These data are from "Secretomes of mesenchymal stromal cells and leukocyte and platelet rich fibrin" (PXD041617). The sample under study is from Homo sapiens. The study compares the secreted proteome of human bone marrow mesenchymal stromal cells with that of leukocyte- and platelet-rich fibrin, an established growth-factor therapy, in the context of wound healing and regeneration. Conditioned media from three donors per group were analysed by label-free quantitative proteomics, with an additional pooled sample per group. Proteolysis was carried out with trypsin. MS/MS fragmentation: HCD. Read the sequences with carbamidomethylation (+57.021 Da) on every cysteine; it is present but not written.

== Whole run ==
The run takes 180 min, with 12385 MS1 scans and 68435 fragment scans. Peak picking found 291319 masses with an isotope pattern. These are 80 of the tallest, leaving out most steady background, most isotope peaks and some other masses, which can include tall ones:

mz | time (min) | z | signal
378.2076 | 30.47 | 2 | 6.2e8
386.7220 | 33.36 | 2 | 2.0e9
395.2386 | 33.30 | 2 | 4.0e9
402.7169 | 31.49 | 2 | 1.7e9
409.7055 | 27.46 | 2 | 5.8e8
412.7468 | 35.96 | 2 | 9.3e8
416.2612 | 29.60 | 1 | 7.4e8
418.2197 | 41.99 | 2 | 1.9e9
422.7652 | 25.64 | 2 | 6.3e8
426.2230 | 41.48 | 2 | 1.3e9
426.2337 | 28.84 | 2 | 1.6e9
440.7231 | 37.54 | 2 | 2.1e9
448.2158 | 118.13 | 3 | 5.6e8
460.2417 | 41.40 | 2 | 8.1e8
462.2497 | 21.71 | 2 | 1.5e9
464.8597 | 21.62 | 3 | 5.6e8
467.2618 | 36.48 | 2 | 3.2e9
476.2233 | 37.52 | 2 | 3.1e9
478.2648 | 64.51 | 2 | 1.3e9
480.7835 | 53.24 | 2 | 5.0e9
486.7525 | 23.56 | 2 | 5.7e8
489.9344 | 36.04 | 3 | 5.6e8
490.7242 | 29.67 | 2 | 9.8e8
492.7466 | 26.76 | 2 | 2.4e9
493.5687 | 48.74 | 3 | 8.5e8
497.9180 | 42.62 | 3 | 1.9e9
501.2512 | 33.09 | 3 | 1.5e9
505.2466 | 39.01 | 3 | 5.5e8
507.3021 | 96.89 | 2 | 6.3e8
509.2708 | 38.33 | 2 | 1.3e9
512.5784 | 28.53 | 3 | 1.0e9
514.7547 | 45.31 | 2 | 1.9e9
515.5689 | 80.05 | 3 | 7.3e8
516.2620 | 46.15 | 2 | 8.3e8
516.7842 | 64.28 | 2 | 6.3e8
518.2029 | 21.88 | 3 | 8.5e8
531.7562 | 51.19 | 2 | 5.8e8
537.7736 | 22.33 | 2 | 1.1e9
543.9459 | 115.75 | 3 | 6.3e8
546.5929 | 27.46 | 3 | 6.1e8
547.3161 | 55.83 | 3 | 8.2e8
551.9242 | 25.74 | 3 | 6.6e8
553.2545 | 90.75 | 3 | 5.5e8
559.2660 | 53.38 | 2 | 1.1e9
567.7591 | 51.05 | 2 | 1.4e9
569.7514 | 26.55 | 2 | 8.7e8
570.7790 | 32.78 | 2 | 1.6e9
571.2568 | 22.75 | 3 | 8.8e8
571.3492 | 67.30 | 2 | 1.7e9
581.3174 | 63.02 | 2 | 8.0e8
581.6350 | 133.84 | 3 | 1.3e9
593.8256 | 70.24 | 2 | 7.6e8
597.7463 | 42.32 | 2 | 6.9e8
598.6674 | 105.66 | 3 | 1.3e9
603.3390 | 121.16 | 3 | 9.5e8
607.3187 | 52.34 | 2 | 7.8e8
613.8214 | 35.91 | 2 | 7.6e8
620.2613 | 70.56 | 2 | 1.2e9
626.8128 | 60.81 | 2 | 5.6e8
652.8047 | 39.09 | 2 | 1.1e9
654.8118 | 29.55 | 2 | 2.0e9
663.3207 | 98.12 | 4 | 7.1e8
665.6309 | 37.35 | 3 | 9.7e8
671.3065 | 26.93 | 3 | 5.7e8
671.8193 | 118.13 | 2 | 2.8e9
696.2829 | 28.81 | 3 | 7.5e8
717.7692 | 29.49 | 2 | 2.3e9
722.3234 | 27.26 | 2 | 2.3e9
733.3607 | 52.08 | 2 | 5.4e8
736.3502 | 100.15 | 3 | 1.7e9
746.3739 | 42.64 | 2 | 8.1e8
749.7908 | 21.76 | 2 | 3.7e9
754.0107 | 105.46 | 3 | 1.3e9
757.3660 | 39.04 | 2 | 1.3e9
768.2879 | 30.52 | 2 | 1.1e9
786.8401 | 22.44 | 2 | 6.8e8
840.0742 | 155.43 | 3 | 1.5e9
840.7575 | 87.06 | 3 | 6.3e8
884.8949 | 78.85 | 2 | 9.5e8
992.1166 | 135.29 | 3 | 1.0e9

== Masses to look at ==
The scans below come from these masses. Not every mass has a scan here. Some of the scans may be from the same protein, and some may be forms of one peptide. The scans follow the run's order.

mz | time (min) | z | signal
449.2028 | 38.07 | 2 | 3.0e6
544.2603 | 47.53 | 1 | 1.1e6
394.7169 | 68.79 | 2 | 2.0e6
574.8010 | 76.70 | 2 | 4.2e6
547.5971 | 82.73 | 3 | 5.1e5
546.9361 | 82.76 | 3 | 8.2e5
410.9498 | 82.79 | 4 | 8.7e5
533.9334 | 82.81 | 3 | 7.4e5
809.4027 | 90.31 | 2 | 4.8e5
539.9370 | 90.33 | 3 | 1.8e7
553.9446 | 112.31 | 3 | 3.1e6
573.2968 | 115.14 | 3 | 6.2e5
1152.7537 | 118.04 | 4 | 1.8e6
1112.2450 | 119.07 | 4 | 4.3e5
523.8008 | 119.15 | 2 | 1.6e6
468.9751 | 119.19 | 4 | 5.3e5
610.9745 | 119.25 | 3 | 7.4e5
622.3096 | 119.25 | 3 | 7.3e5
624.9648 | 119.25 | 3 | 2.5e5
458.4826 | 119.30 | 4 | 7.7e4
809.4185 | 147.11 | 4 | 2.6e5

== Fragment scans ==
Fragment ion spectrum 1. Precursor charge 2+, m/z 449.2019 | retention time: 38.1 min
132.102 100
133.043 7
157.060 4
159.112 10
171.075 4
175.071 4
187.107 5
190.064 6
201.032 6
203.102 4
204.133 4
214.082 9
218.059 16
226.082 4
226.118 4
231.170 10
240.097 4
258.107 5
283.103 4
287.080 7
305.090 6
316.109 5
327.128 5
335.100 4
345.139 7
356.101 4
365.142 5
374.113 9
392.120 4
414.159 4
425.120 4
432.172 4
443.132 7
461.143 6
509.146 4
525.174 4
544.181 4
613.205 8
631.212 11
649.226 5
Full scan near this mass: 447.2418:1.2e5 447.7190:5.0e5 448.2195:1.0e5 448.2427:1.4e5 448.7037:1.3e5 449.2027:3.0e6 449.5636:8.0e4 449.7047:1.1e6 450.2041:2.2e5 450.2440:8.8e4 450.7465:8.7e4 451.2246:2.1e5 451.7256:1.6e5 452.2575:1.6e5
Sequence: GCSSSTSVL
Posterior probability: 0.99
Other candidates: none close
From: Thrombospondin-1 (THBS1, P07996)
Peaks accounted for: y1 at 132.102, immonium C(cam) at 133.043, internal SS-H2O at 157.060, internal SV-CO at 159.112, internal SS at 175.071, internal SV at 187.107, a2 at 190.064, b2 at 218.059, y2 at 231.170, b3-H2O at 287.080, b3 at 305.090, internal CSS at 335.100, b4-H2O at 374.113, b4 at 392.120, b5-H2O at 461.143, b7-H2O at 649.226

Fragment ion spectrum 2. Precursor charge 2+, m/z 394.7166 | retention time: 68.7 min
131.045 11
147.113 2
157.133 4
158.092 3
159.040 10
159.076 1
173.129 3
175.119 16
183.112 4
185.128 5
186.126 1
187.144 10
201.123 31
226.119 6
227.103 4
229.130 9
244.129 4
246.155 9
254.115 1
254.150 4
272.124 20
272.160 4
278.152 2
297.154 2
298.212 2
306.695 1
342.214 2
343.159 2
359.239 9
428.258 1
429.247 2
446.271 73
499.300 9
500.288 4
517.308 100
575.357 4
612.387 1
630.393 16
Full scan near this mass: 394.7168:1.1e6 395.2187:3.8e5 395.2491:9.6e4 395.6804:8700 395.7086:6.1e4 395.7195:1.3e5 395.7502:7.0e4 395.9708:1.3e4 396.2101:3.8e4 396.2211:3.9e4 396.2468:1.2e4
Sequence: [+43.0058]-DLASIAR
Posterior probability: 0.90
Other candidates: none close
From: Thrombospondin-1 (THBS1, P07996)
Peaks accounted for: a1 at 131.045, internal LA-CO at 157.133, y1-NH3 at 158.092, b1 at 159.040, internal AS at 159.076, internal SI-CO at 173.129, y1 at 175.119, internal SI-H2O at 183.112, internal LA at 185.128, internal SI at 201.123, y2-NH3 at 229.130, a2 at 244.129, y2 at 246.155, b2-H2O at 254.115, internal LAS-H2O at 254.150, b2 at 272.124, internal LAS at 272.160, y6-H2O^2+ at 306.695, y3-NH3 at 342.214, b3 at 343.159, y3 at 359.239, y4-H2O at 428.258, y4-NH3 at 429.247, y4 at 446.271, y5-H2O at 499.300, y5 at 517.308, y6-H2O at 612.387, y6 at 630.393

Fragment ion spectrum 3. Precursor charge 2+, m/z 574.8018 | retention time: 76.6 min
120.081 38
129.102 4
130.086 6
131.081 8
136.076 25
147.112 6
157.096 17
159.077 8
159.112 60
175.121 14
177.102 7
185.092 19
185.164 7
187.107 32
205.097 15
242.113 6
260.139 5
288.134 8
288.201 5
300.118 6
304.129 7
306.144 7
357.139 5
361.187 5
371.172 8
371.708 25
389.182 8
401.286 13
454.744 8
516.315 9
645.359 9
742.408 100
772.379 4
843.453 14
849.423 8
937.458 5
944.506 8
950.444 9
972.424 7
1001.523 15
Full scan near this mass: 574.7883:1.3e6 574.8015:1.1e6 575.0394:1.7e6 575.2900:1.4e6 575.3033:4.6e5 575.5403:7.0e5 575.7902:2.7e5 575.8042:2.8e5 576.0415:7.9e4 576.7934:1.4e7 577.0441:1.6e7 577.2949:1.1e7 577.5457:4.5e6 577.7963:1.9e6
Sequence: FGTTPEDILR
Posterior probability: 0.99
Other candidates: none close
From: Thrombospondin-1 (THBS1, P07996)
Peaks accounted for: immonium F at 120.081, internal GT-CO at 131.081, internal GT at 159.077, y1 at 175.121, a2 at 177.102, b2 at 205.097, b3-H2O at 288.134, y2 at 288.201, b3 at 306.144, y6^2+ at 371.708, b4-H2O at 389.182, y3 at 401.286, y4 at 516.315, y5 at 645.359, y6 at 742.408, y7 at 843.453, y8 at 944.506, y9 at 1001.523

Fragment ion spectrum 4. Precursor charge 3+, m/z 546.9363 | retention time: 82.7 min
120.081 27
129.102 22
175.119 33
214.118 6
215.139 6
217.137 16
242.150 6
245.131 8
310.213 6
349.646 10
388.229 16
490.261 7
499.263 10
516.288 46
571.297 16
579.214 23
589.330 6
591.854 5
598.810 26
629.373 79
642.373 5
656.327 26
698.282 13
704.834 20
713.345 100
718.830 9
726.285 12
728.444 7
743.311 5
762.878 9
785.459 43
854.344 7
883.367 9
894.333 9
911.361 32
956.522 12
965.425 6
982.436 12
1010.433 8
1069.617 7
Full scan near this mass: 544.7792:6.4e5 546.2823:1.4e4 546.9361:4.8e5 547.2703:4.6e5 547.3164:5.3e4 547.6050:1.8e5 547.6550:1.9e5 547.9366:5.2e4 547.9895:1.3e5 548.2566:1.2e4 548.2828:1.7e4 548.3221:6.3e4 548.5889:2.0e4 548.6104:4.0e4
Sequence: GGVNDNFQGVLQNVR + a sodium ion in place of a proton (+21.982 Da) (site open)
Posterior probability: 0.90
Other candidates: none close
From: Thrombospondin-1 (THBS1, P07996)
Peaks accounted for: immonium F at 120.081, y1 at 175.119, b3 at 214.118, internal LQ at 242.150, y3 at 388.229, y4-NH3 at 499.263, y4 at 516.288, b6 at 579.214, y5 at 629.373, y11^2+ at 656.327, a7 at 698.282, y12-NH3^2+ at 704.834, y12^2+ at 713.345, b7 at 726.285, y6 at 728.444, y13^2+ at 762.878, y7 at 785.459, b8 at 854.344, a9 at 883.367, b9-NH3 at 894.333, b9 at 911.361, a10 at 982.436, b10 at 1010.433

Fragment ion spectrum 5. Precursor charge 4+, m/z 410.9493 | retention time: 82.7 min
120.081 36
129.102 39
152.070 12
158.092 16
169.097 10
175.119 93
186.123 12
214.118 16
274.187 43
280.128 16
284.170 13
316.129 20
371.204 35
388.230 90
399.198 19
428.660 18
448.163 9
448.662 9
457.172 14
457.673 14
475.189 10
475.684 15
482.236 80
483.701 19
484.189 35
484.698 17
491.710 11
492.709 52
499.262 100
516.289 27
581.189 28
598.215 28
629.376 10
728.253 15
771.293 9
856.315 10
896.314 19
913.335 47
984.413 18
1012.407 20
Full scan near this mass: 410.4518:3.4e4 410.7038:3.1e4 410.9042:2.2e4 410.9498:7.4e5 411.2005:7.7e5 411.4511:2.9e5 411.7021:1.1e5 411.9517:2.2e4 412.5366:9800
Relative to scan 4, the neutral mass is about 1.98 Da heavier. Shared peaks include scan 4's b3, y1, y3, y4 and y5. Shifted by that mass: scan 4's b6 to 581.189, b7 to 728.253, b8 to 856.315, b9 to 913.335, b10 to 1012.407.
Sequence: GGVNDNFQGVLQNVR with an aluminium ion in place of three protons (+23.958 Da) (unlocalised)
Posterior probability: 0.90
Other candidates: none close
From: Thrombospondin-1 (THBS1, P07996)
Peaks accounted for: immonium F at 120.081, y1-NH3 at 158.092, y1 at 175.119, a3 at 186.123, b3 at 214.118, y2 at 274.187, y3-NH3 at 371.204, y3 at 388.230, y4-NH3 at 499.262, y4 at 516.289, b6 at 581.189, y5 at 629.376, b7 at 728.253, b8 at 856.315, b9-NH3 at 896.314, b9 at 913.335, a10 at 984.413, b10 at 1012.407

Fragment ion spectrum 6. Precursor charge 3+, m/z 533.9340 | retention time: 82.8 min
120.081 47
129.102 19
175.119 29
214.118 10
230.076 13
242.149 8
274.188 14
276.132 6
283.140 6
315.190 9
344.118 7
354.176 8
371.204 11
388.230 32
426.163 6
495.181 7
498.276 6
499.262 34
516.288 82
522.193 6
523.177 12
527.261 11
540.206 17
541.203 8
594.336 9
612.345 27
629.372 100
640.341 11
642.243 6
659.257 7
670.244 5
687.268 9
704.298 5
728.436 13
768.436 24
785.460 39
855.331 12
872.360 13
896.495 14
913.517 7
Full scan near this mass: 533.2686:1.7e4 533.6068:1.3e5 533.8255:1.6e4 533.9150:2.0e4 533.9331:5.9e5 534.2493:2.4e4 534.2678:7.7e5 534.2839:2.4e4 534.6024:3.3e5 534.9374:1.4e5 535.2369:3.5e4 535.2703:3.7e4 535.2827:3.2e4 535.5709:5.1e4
Relative to scan 4, the neutral mass is about 39.01 Da lighter. Shared peaks include scan 4's b3, y1, y3, y4, y5, y6 and y7. Moved by the same mass: scan 4's b6 to 540.206, b7 to 687.268, b9 to 872.360.
Sequence: GGVN[-17.0265]DNFQGVLQNVR
Posterior probability: 0.50
Other candidates: GGVNDN[-17.0265]FQGVLQNVR (confidence 0.20)
The site of the modification is ambiguous.
From: Thrombospondin-1 (THBS1, P07996), if the peptide is right
Fragments explained for the leading candidate: immonium F at 120.081, y1 at 175.119, b3 at 214.118, internal DN at 230.076, internal LQ at 242.149, y2 at 274.188, internal FQ at 276.132, y5^2+ at 315.190, y3-NH3 at 371.204, y3 at 388.230, b5 at 426.163, y4-H2O at 498.276, y4-NH3 at 499.262, y4 at 516.288, b6-H2O at 522.193, b6-NH3 at 523.177, b6 at 540.206, y5-NH3 at 612.345, y5 at 629.372, b7-NH3 at 670.244, b7 at 687.268, y6 at 728.436, y7-NH3 at 768.436, y7 at 785.460, b9-NH3 at 855.331, b9 at 872.360, y8-NH3 at 896.495, y8 at 913.517

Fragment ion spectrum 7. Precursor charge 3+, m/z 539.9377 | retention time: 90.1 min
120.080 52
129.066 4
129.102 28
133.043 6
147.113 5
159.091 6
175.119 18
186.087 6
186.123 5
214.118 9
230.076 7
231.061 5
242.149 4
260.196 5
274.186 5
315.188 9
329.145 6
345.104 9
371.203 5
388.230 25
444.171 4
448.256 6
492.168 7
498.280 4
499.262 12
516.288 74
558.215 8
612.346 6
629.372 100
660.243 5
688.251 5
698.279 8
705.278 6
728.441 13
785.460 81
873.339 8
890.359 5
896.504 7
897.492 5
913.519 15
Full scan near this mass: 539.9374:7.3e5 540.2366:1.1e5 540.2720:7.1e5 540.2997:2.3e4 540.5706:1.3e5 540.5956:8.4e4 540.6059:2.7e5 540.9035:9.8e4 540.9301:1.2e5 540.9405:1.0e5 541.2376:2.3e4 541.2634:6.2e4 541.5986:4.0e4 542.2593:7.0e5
Relative to scan 4, the neutral mass is about 21.00 Da lighter. Shared peaks include that scan's b3, y1, y3, y4, y5, y6 and y7. Shifted by that mass: that scan's b6 to 558.215, b7 to 705.278, b9 to 890.359.
Sequence: GGVN[+0.9840]DNFQGVLQNVR
Posterior probability: 0.95
Other candidates: none close
From: Thrombospondin-1 (THBS1, P07996)
Peaks accounted for: immonium F at 120.080, y1 at 175.119, internal QG at 186.087, a3 at 186.123, b3 at 214.118, internal DN at 230.076, internal N[+0.9840]D at 231.061, internal LQ at 242.149, y2 at 274.186, y5^2+ at 315.188, b4 at 329.145, internal N[+0.9840]DN at 345.104, y3-NH3 at 371.203, y3 at 388.230, b5 at 444.171, internal N[+0.9840]DNF at 492.168, y4-H2O at 498.280, y4-NH3 at 499.262, y4 at 516.288, b6 at 558.215, y5-NH3 at 612.346, y5 at 629.372, b7-NH3 at 688.251, b7 at 705.278, y6 at 728.441, y7 at 785.460, b9-NH3 at 873.339, b9 at 890.359, y8 at 913.519

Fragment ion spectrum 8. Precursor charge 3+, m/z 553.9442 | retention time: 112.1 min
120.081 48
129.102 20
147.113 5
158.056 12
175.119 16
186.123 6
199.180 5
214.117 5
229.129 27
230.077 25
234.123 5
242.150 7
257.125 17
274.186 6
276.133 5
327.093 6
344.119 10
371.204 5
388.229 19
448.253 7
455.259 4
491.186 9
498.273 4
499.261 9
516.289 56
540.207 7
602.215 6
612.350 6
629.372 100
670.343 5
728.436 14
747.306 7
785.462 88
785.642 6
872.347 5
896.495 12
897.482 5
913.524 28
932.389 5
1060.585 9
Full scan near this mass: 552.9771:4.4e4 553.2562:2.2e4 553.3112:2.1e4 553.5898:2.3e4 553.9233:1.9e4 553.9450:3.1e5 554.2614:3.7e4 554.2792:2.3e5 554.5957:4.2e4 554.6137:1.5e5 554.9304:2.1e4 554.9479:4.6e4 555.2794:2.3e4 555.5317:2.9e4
Relative to scan 5, this peptide measures about 19.04 Da heavier. Shared peaks include that scan's y1, y2, y3, y4 and y5. Shifted by that mass: scan 5's b7 to 747.306, b9 to 932.389.
Sequence: [+43.0058]-GGVNDNFQGVLQNVR
Posterior probability: 0.85
Other candidates: none close
From: Thrombospondin-1 (THBS1, P07996)
Peaks accounted for: immonium F at 120.081, b2 at 158.056, y1 at 175.119, internal VN-CO at 186.123, internal VN at 214.117, a3 at 229.129, internal ND at 230.077, internal LQ at 242.150, b3 at 257.125, y2 at 274.186, internal FQ at 276.133, internal NDN at 344.119, y3-NH3 at 371.204, y3 at 388.229, internal VLQN at 455.259, internal NDNF at 491.186, y4-NH3 at 499.261, y4 at 516.289, y5-NH3 at 612.350, y5 at 629.372, y6 at 728.436, b7 at 747.306, y7 at 785.462, y8-NH3 at 896.495, y8 at 913.524, b9 at 932.389, y9 at 1060.585

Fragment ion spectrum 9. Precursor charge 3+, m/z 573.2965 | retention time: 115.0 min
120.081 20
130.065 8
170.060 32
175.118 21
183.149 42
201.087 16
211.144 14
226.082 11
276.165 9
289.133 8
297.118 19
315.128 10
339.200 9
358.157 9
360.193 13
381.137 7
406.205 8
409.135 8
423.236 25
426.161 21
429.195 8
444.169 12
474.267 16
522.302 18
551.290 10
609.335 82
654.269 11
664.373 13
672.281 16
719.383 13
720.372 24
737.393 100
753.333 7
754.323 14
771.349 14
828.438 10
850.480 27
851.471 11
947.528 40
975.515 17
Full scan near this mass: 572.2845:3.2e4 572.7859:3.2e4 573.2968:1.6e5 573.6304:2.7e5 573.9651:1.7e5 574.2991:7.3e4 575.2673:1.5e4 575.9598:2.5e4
Sequence: ENAELDVPIQSVFTR
Posterior probability: 0.99
Other candidates: none close
From: Thrombospondin-1 (THBS1, P07996)
Peaks accounted for: immonium F at 120.081, y1 at 175.118, internal PI-CO at 183.149, internal AE at 201.087, internal PI at 211.144, b2-H2O at 226.082, y2 at 276.165, b3-H2O at 297.118, b3 at 315.128, internal PIQ at 339.200, internal ELD at 358.157, y6-H2O^2+ at 360.193, y3-NH3 at 406.205, y3 at 423.236, b4-H2O at 426.161, internal AELD at 429.195, b4 at 444.169, y8^2+ at 474.267, y4 at 522.302, y5 at 609.335, b6-H2O at 654.269, b6 at 672.281, y6-H2O at 719.383, y6-NH3 at 720.372, y6 at 737.393, b7-H2O at 753.333, b7-NH3 at 754.323, b7 at 771.349, y7 at 850.480, y8 at 947.528

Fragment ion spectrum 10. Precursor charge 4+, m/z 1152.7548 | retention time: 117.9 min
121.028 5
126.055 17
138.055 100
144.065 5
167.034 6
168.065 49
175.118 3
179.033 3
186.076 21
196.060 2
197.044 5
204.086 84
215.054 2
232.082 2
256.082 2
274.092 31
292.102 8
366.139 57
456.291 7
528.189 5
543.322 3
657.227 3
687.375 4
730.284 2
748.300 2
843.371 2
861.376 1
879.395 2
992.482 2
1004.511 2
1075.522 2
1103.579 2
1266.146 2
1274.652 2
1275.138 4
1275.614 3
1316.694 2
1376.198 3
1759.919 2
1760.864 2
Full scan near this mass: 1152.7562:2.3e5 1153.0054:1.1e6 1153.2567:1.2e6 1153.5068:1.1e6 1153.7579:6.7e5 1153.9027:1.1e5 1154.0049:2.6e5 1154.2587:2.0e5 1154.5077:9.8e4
Sequence: none found

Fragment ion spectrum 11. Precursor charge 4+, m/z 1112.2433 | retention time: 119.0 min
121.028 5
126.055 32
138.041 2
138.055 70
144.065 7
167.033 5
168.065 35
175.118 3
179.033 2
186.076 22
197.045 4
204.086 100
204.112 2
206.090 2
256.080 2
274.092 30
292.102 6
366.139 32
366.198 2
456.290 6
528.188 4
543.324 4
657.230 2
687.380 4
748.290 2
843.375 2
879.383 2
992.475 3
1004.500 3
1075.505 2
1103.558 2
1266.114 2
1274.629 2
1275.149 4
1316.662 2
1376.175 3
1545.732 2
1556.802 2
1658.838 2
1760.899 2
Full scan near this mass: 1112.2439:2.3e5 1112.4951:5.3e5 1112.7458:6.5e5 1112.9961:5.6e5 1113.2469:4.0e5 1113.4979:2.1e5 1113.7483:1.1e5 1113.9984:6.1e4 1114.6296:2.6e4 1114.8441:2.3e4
Sequence: GCSSSTSVLLTLDNNVVNGSSPAIR carrying about 1898 Da of N-glycan of unsettled composition
Posterior probability: 0.90
Other candidates: none close
From: Thrombospondin-1 (THBS1, P07996)
Peaks accounted for: ox HexNAc fragment at 138.055, ox HexNAc fragment at 144.065, ox HexNAc-2H2O at 168.065, y1 at 175.118, ox HexNAc-H2O at 186.076, ox HexNAc at 204.086, ox NeuAc-H2O at 274.092, ox NeuAc at 292.102, ox HexHexNAc at 366.139, y4 at 456.290, ox Hex2HexNAc at 528.188, y5 at 543.324, ox HexHexNAcNeuAc at 657.230, y7 at 687.380, b8-H2O at 748.290, b9 at 879.383, b10 at 992.475, b11-H2O at 1075.505, Y0^2+ at 1274.629, Y1^2+ at 1376.175, y15 at 1556.802

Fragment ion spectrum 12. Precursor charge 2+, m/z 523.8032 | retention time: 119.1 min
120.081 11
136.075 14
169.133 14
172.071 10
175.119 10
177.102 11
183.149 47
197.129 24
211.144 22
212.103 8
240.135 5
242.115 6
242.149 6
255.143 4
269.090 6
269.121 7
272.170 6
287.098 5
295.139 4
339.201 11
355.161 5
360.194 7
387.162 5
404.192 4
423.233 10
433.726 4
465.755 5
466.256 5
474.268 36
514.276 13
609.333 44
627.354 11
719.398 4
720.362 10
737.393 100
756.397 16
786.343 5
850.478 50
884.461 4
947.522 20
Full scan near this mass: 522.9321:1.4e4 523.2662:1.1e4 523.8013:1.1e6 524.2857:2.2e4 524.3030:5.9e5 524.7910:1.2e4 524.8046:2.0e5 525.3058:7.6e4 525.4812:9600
Against scan 9, this peptide measures about 671.28 Da lighter. Recurring here: that scan's y1, y3, y5, y6, y7, y8 and y8^2+.
Sequence: VPIQSVFTR
Posterior probability: 0.99
Other candidates: none close
From: Thrombospondin-1 (THBS1, P07996)
Peaks accounted for: immonium F at 120.081, a2 at 169.133, y1 at 175.119, internal PI-CO at 183.149, b2 at 197.129, internal PI at 211.144, internal IQ at 242.149, internal PIQ at 339.201, y6-H2O^2+ at 360.194, y3 at 423.233, y8-NH3^2+ at 465.755, y8-NH3^2+ iso1 at 466.256, y8^2+ at 474.268, y5 at 609.333, y6-NH3 at 720.362, y6 at 737.393, y7 at 850.478, y8 at 947.522

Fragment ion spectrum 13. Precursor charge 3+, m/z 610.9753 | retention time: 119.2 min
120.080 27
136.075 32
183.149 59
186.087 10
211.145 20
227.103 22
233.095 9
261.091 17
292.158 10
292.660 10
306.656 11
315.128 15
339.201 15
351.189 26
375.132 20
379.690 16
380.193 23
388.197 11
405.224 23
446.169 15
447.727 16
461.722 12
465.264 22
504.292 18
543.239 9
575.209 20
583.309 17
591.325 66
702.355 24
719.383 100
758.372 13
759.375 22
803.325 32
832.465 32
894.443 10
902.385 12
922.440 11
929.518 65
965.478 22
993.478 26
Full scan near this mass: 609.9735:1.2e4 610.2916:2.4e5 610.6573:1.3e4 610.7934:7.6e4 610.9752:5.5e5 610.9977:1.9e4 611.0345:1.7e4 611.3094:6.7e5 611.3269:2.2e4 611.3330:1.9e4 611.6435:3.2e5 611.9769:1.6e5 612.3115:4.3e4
Sequence: MENAELDVPIQSVFT[-18.0106]R
Posterior probability: 0.85
Other candidates: none close
From: Thrombospondin-1 (THBS1, P07996)
Peaks accounted for: immonium F at 120.080, internal PI-CO at 183.149, internal NA at 186.087, internal PI at 211.145, a2 at 233.095, b2 at 261.091, internal ENA at 315.128, internal PIQ at 339.201, y6-H2O^2+ at 351.189, b3 at 375.132, y3-NH3 at 388.197, y3 at 405.224, b4 at 446.169, y8^2+ at 465.264, y4 at 504.292, b5 at 575.209, y5 at 591.325, y6-NH3 at 702.355, y6 at 719.383, b7 at 803.325, y7 at 832.465, b8 at 902.385, y8 at 929.518

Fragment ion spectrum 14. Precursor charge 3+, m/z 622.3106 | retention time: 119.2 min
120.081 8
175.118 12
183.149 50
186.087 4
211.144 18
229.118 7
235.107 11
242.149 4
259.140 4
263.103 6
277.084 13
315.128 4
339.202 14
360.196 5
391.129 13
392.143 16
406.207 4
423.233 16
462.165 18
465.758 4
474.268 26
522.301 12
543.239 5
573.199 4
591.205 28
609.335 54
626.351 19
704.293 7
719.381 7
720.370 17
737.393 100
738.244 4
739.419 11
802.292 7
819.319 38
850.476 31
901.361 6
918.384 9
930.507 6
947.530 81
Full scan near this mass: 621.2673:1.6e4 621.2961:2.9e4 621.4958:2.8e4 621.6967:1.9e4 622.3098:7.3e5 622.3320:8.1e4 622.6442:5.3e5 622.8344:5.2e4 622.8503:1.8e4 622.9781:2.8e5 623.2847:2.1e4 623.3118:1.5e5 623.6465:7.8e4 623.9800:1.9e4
Compared with scan 9, the neutral mass is about 147.04 Da heavier. Recurring here: scan 9's y1, y3, y4, y5, y6, y7, y8 and y8^2+. Shifted by that mass: scan 9's b3 to 462.165 (b4 here), b4 to 591.205 (b5 here), b6 to 819.319 (b7 here), b7 to 918.384 (b8 here).
Sequence: M[+15.9949]ENAELDVPIQSVFTR
Posterior probability: 0.99
Other candidates: none close
From: Thrombospondin-1 (THBS1, P07996)
Peaks accounted for: immonium F at 120.081, y1 at 175.118, internal PI-CO at 183.149, internal NA at 186.087, internal PI at 211.144, internal LD at 229.118, internal IQ at 242.149, y2-NH3 at 259.140, b2 at 277.084, internal ENA at 315.128, internal PIQ at 339.202, y6-H2O^2+ at 360.196, b3 at 391.129, y3-NH3 at 406.207, y3 at 423.233, b4 at 462.165, y8-NH3^2+ at 465.758, y8^2+ at 474.268, y4 at 522.301, b5-H2O at 573.199, b5 at 591.205, y5 at 609.335, b6 at 704.293, y6-H2O at 719.381, y6-NH3 at 720.370, y6 at 737.393, b7-NH3 at 802.292, b7 at 819.319, y7 at 850.476, b8-NH3 at 901.361, b8 at 918.384, y8-NH3 at 930.507, y8 at 947.530

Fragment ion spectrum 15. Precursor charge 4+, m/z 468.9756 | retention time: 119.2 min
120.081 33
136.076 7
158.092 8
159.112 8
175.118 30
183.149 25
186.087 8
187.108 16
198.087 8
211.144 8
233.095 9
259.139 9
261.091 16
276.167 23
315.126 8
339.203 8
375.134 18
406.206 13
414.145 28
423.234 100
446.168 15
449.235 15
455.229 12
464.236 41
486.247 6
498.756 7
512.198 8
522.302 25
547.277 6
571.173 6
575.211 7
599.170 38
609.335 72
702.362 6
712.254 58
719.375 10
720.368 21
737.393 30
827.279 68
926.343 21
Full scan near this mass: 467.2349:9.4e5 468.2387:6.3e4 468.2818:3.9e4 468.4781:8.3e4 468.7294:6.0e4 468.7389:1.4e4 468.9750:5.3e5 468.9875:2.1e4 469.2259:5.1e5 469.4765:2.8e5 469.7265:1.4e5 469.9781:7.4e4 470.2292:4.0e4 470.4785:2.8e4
Relative to scan 14, this peptide measures about 7.96 Da heavier. The peaks in common include scan 14's y1, y3, y4, y5 and y6. Shifted by that mass: that scan's b5 to 599.170, b6 to 712.254, b7 to 827.279, b8 to 926.343.
Sequence: MENAELDVPIQSVFTR, carrying an aluminium ion in place of three protons (+23.958 Da) at an undetermined site
Posterior probability: 0.90
Other candidates: none close
From: Thrombospondin-1 (THBS1, P07996)
Peaks accounted for: immonium F at 120.081, y1-NH3 at 158.092, internal SV-CO at 159.112, y1 at 175.118, internal PI-CO at 183.149, internal NA at 186.087, internal SV at 187.108, internal PI at 211.144, a2 at 233.095, y2-NH3 at 259.139, b2 at 261.091, y2 at 276.167, internal PIQ at 339.203, b3 at 375.134, y3-NH3 at 406.206, y3 at 423.234, b4 at 446.168, y4 at 522.302, a5 at 571.173, b5 at 599.170, y5 at 609.335, b6 at 712.254, y6-H2O at 719.375, y6-NH3 at 720.368, y6 at 737.393, b7 at 827.279, b8 at 926.343

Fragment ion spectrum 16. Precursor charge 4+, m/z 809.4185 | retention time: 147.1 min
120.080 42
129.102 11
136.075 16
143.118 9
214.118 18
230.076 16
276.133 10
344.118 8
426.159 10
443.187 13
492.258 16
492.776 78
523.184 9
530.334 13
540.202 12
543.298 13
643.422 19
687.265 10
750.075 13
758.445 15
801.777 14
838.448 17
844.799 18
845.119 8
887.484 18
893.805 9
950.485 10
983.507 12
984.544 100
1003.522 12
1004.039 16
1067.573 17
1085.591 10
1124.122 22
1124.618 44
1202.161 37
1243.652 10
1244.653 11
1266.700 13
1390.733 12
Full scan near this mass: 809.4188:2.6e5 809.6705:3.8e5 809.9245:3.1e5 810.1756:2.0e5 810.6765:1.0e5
Sequence: GGVNDNFQGVLQNVRFVFGTTPEDILRNK
Posterior probability: 0.90
Other candidates: none close
From: Thrombospondin-1 (THBS1, P07996)
Peaks accounted for: immonium F at 120.080, y1-H2O at 129.102, b3 at 214.118, internal ND at 230.076, internal FQ at 276.133, internal NDN at 344.118, b5-NH3 at 426.159, b5 at 443.187, y8^2+ at 492.776, y4 at 530.334, b6-NH3 at 540.202, y9^2+ at 543.298, y5 at 643.422, b7-NH3 at 687.265, y6 at 758.445, y21^3+ at 801.777, y7 at 887.484, y8 at 984.544, y18^2+ at 1067.573, y9 at 1085.591, y19^2+ at 1124.122, y19^2+ iso1 at 1124.618, y21^2+ at 1202.161, y11 at 1243.652, y11 iso1 at 1244.653, y12 at 1390.733

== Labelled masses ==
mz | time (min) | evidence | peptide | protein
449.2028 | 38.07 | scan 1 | GCSSSTSVL | THBS1
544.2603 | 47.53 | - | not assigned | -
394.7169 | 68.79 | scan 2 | [+43.0058]-DLASIAR | THBS1
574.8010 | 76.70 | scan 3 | FGTTPEDILR | THBS1
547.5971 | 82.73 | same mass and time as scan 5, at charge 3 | GGVNDNFQGVLQNVR and an aluminium ion in place of three protons (+23.958 Da), position not fixed by the fragments | THBS1
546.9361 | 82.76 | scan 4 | GGVNDNFQGVLQNVR + a sodium ion in place of a proton (+21.982 Da) (site open) | THBS1
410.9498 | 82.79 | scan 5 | GGVNDNFQGVLQNVR, carrying an aluminium ion in place of three protons (+23.958 Da) at an undetermined site | THBS1
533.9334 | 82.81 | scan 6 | GGVN[-17.0265]DNFQGVLQNVR (uncertain) | THBS1, if the peptide is right
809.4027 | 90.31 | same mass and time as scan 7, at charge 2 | GGVN[+0.9840]DNFQGVLQNVR | THBS1
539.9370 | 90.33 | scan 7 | GGVN[+0.9840]DNFQGVLQNVR | THBS1
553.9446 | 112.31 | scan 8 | [+43.0058]-GGVNDNFQGVLQNVR | THBS1
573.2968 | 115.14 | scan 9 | ENAELDVPIQSVFTR | THBS1
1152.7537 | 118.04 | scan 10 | not assigned | -
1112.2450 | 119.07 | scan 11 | GCSSSTSVLLTLDNNVVNGSSPAIR carrying about 1898 Da of N-glycan of unsettled composition | THBS1
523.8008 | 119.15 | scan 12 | VPIQSVFTR | THBS1
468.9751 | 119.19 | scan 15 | MENAELDVPIQSVFTR with an aluminium ion in place of three protons (+23.958 Da); the site is not settled | THBS1
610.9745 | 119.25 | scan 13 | MENAELDVPIQSVFT[-18.0106]R | THBS1
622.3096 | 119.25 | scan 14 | M[+15.9949]ENAELDVPIQSVFTR | THBS1
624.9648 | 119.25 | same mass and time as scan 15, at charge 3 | MENAELDVPIQSVFTR plus an aluminium ion in place of three protons (+23.958 Da), site not determined | THBS1
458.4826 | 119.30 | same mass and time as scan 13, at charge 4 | MENAELDVPIQSVFT[-18.0106]R | THBS1
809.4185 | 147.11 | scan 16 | GGVNDNFQGVLQNVRFVFGTTPEDILRNK | THBS1

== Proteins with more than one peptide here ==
- Scans 1, 2, 3, 4, 5, 7, 8, 9, 11, 12, 13, 14, 15 and 16: 9 peptides of Thrombospondin-1 (THBS1, P07996). These scans cover residues 174-196 and 202-255 of its 1170 residues. Scan 6 may belong here too.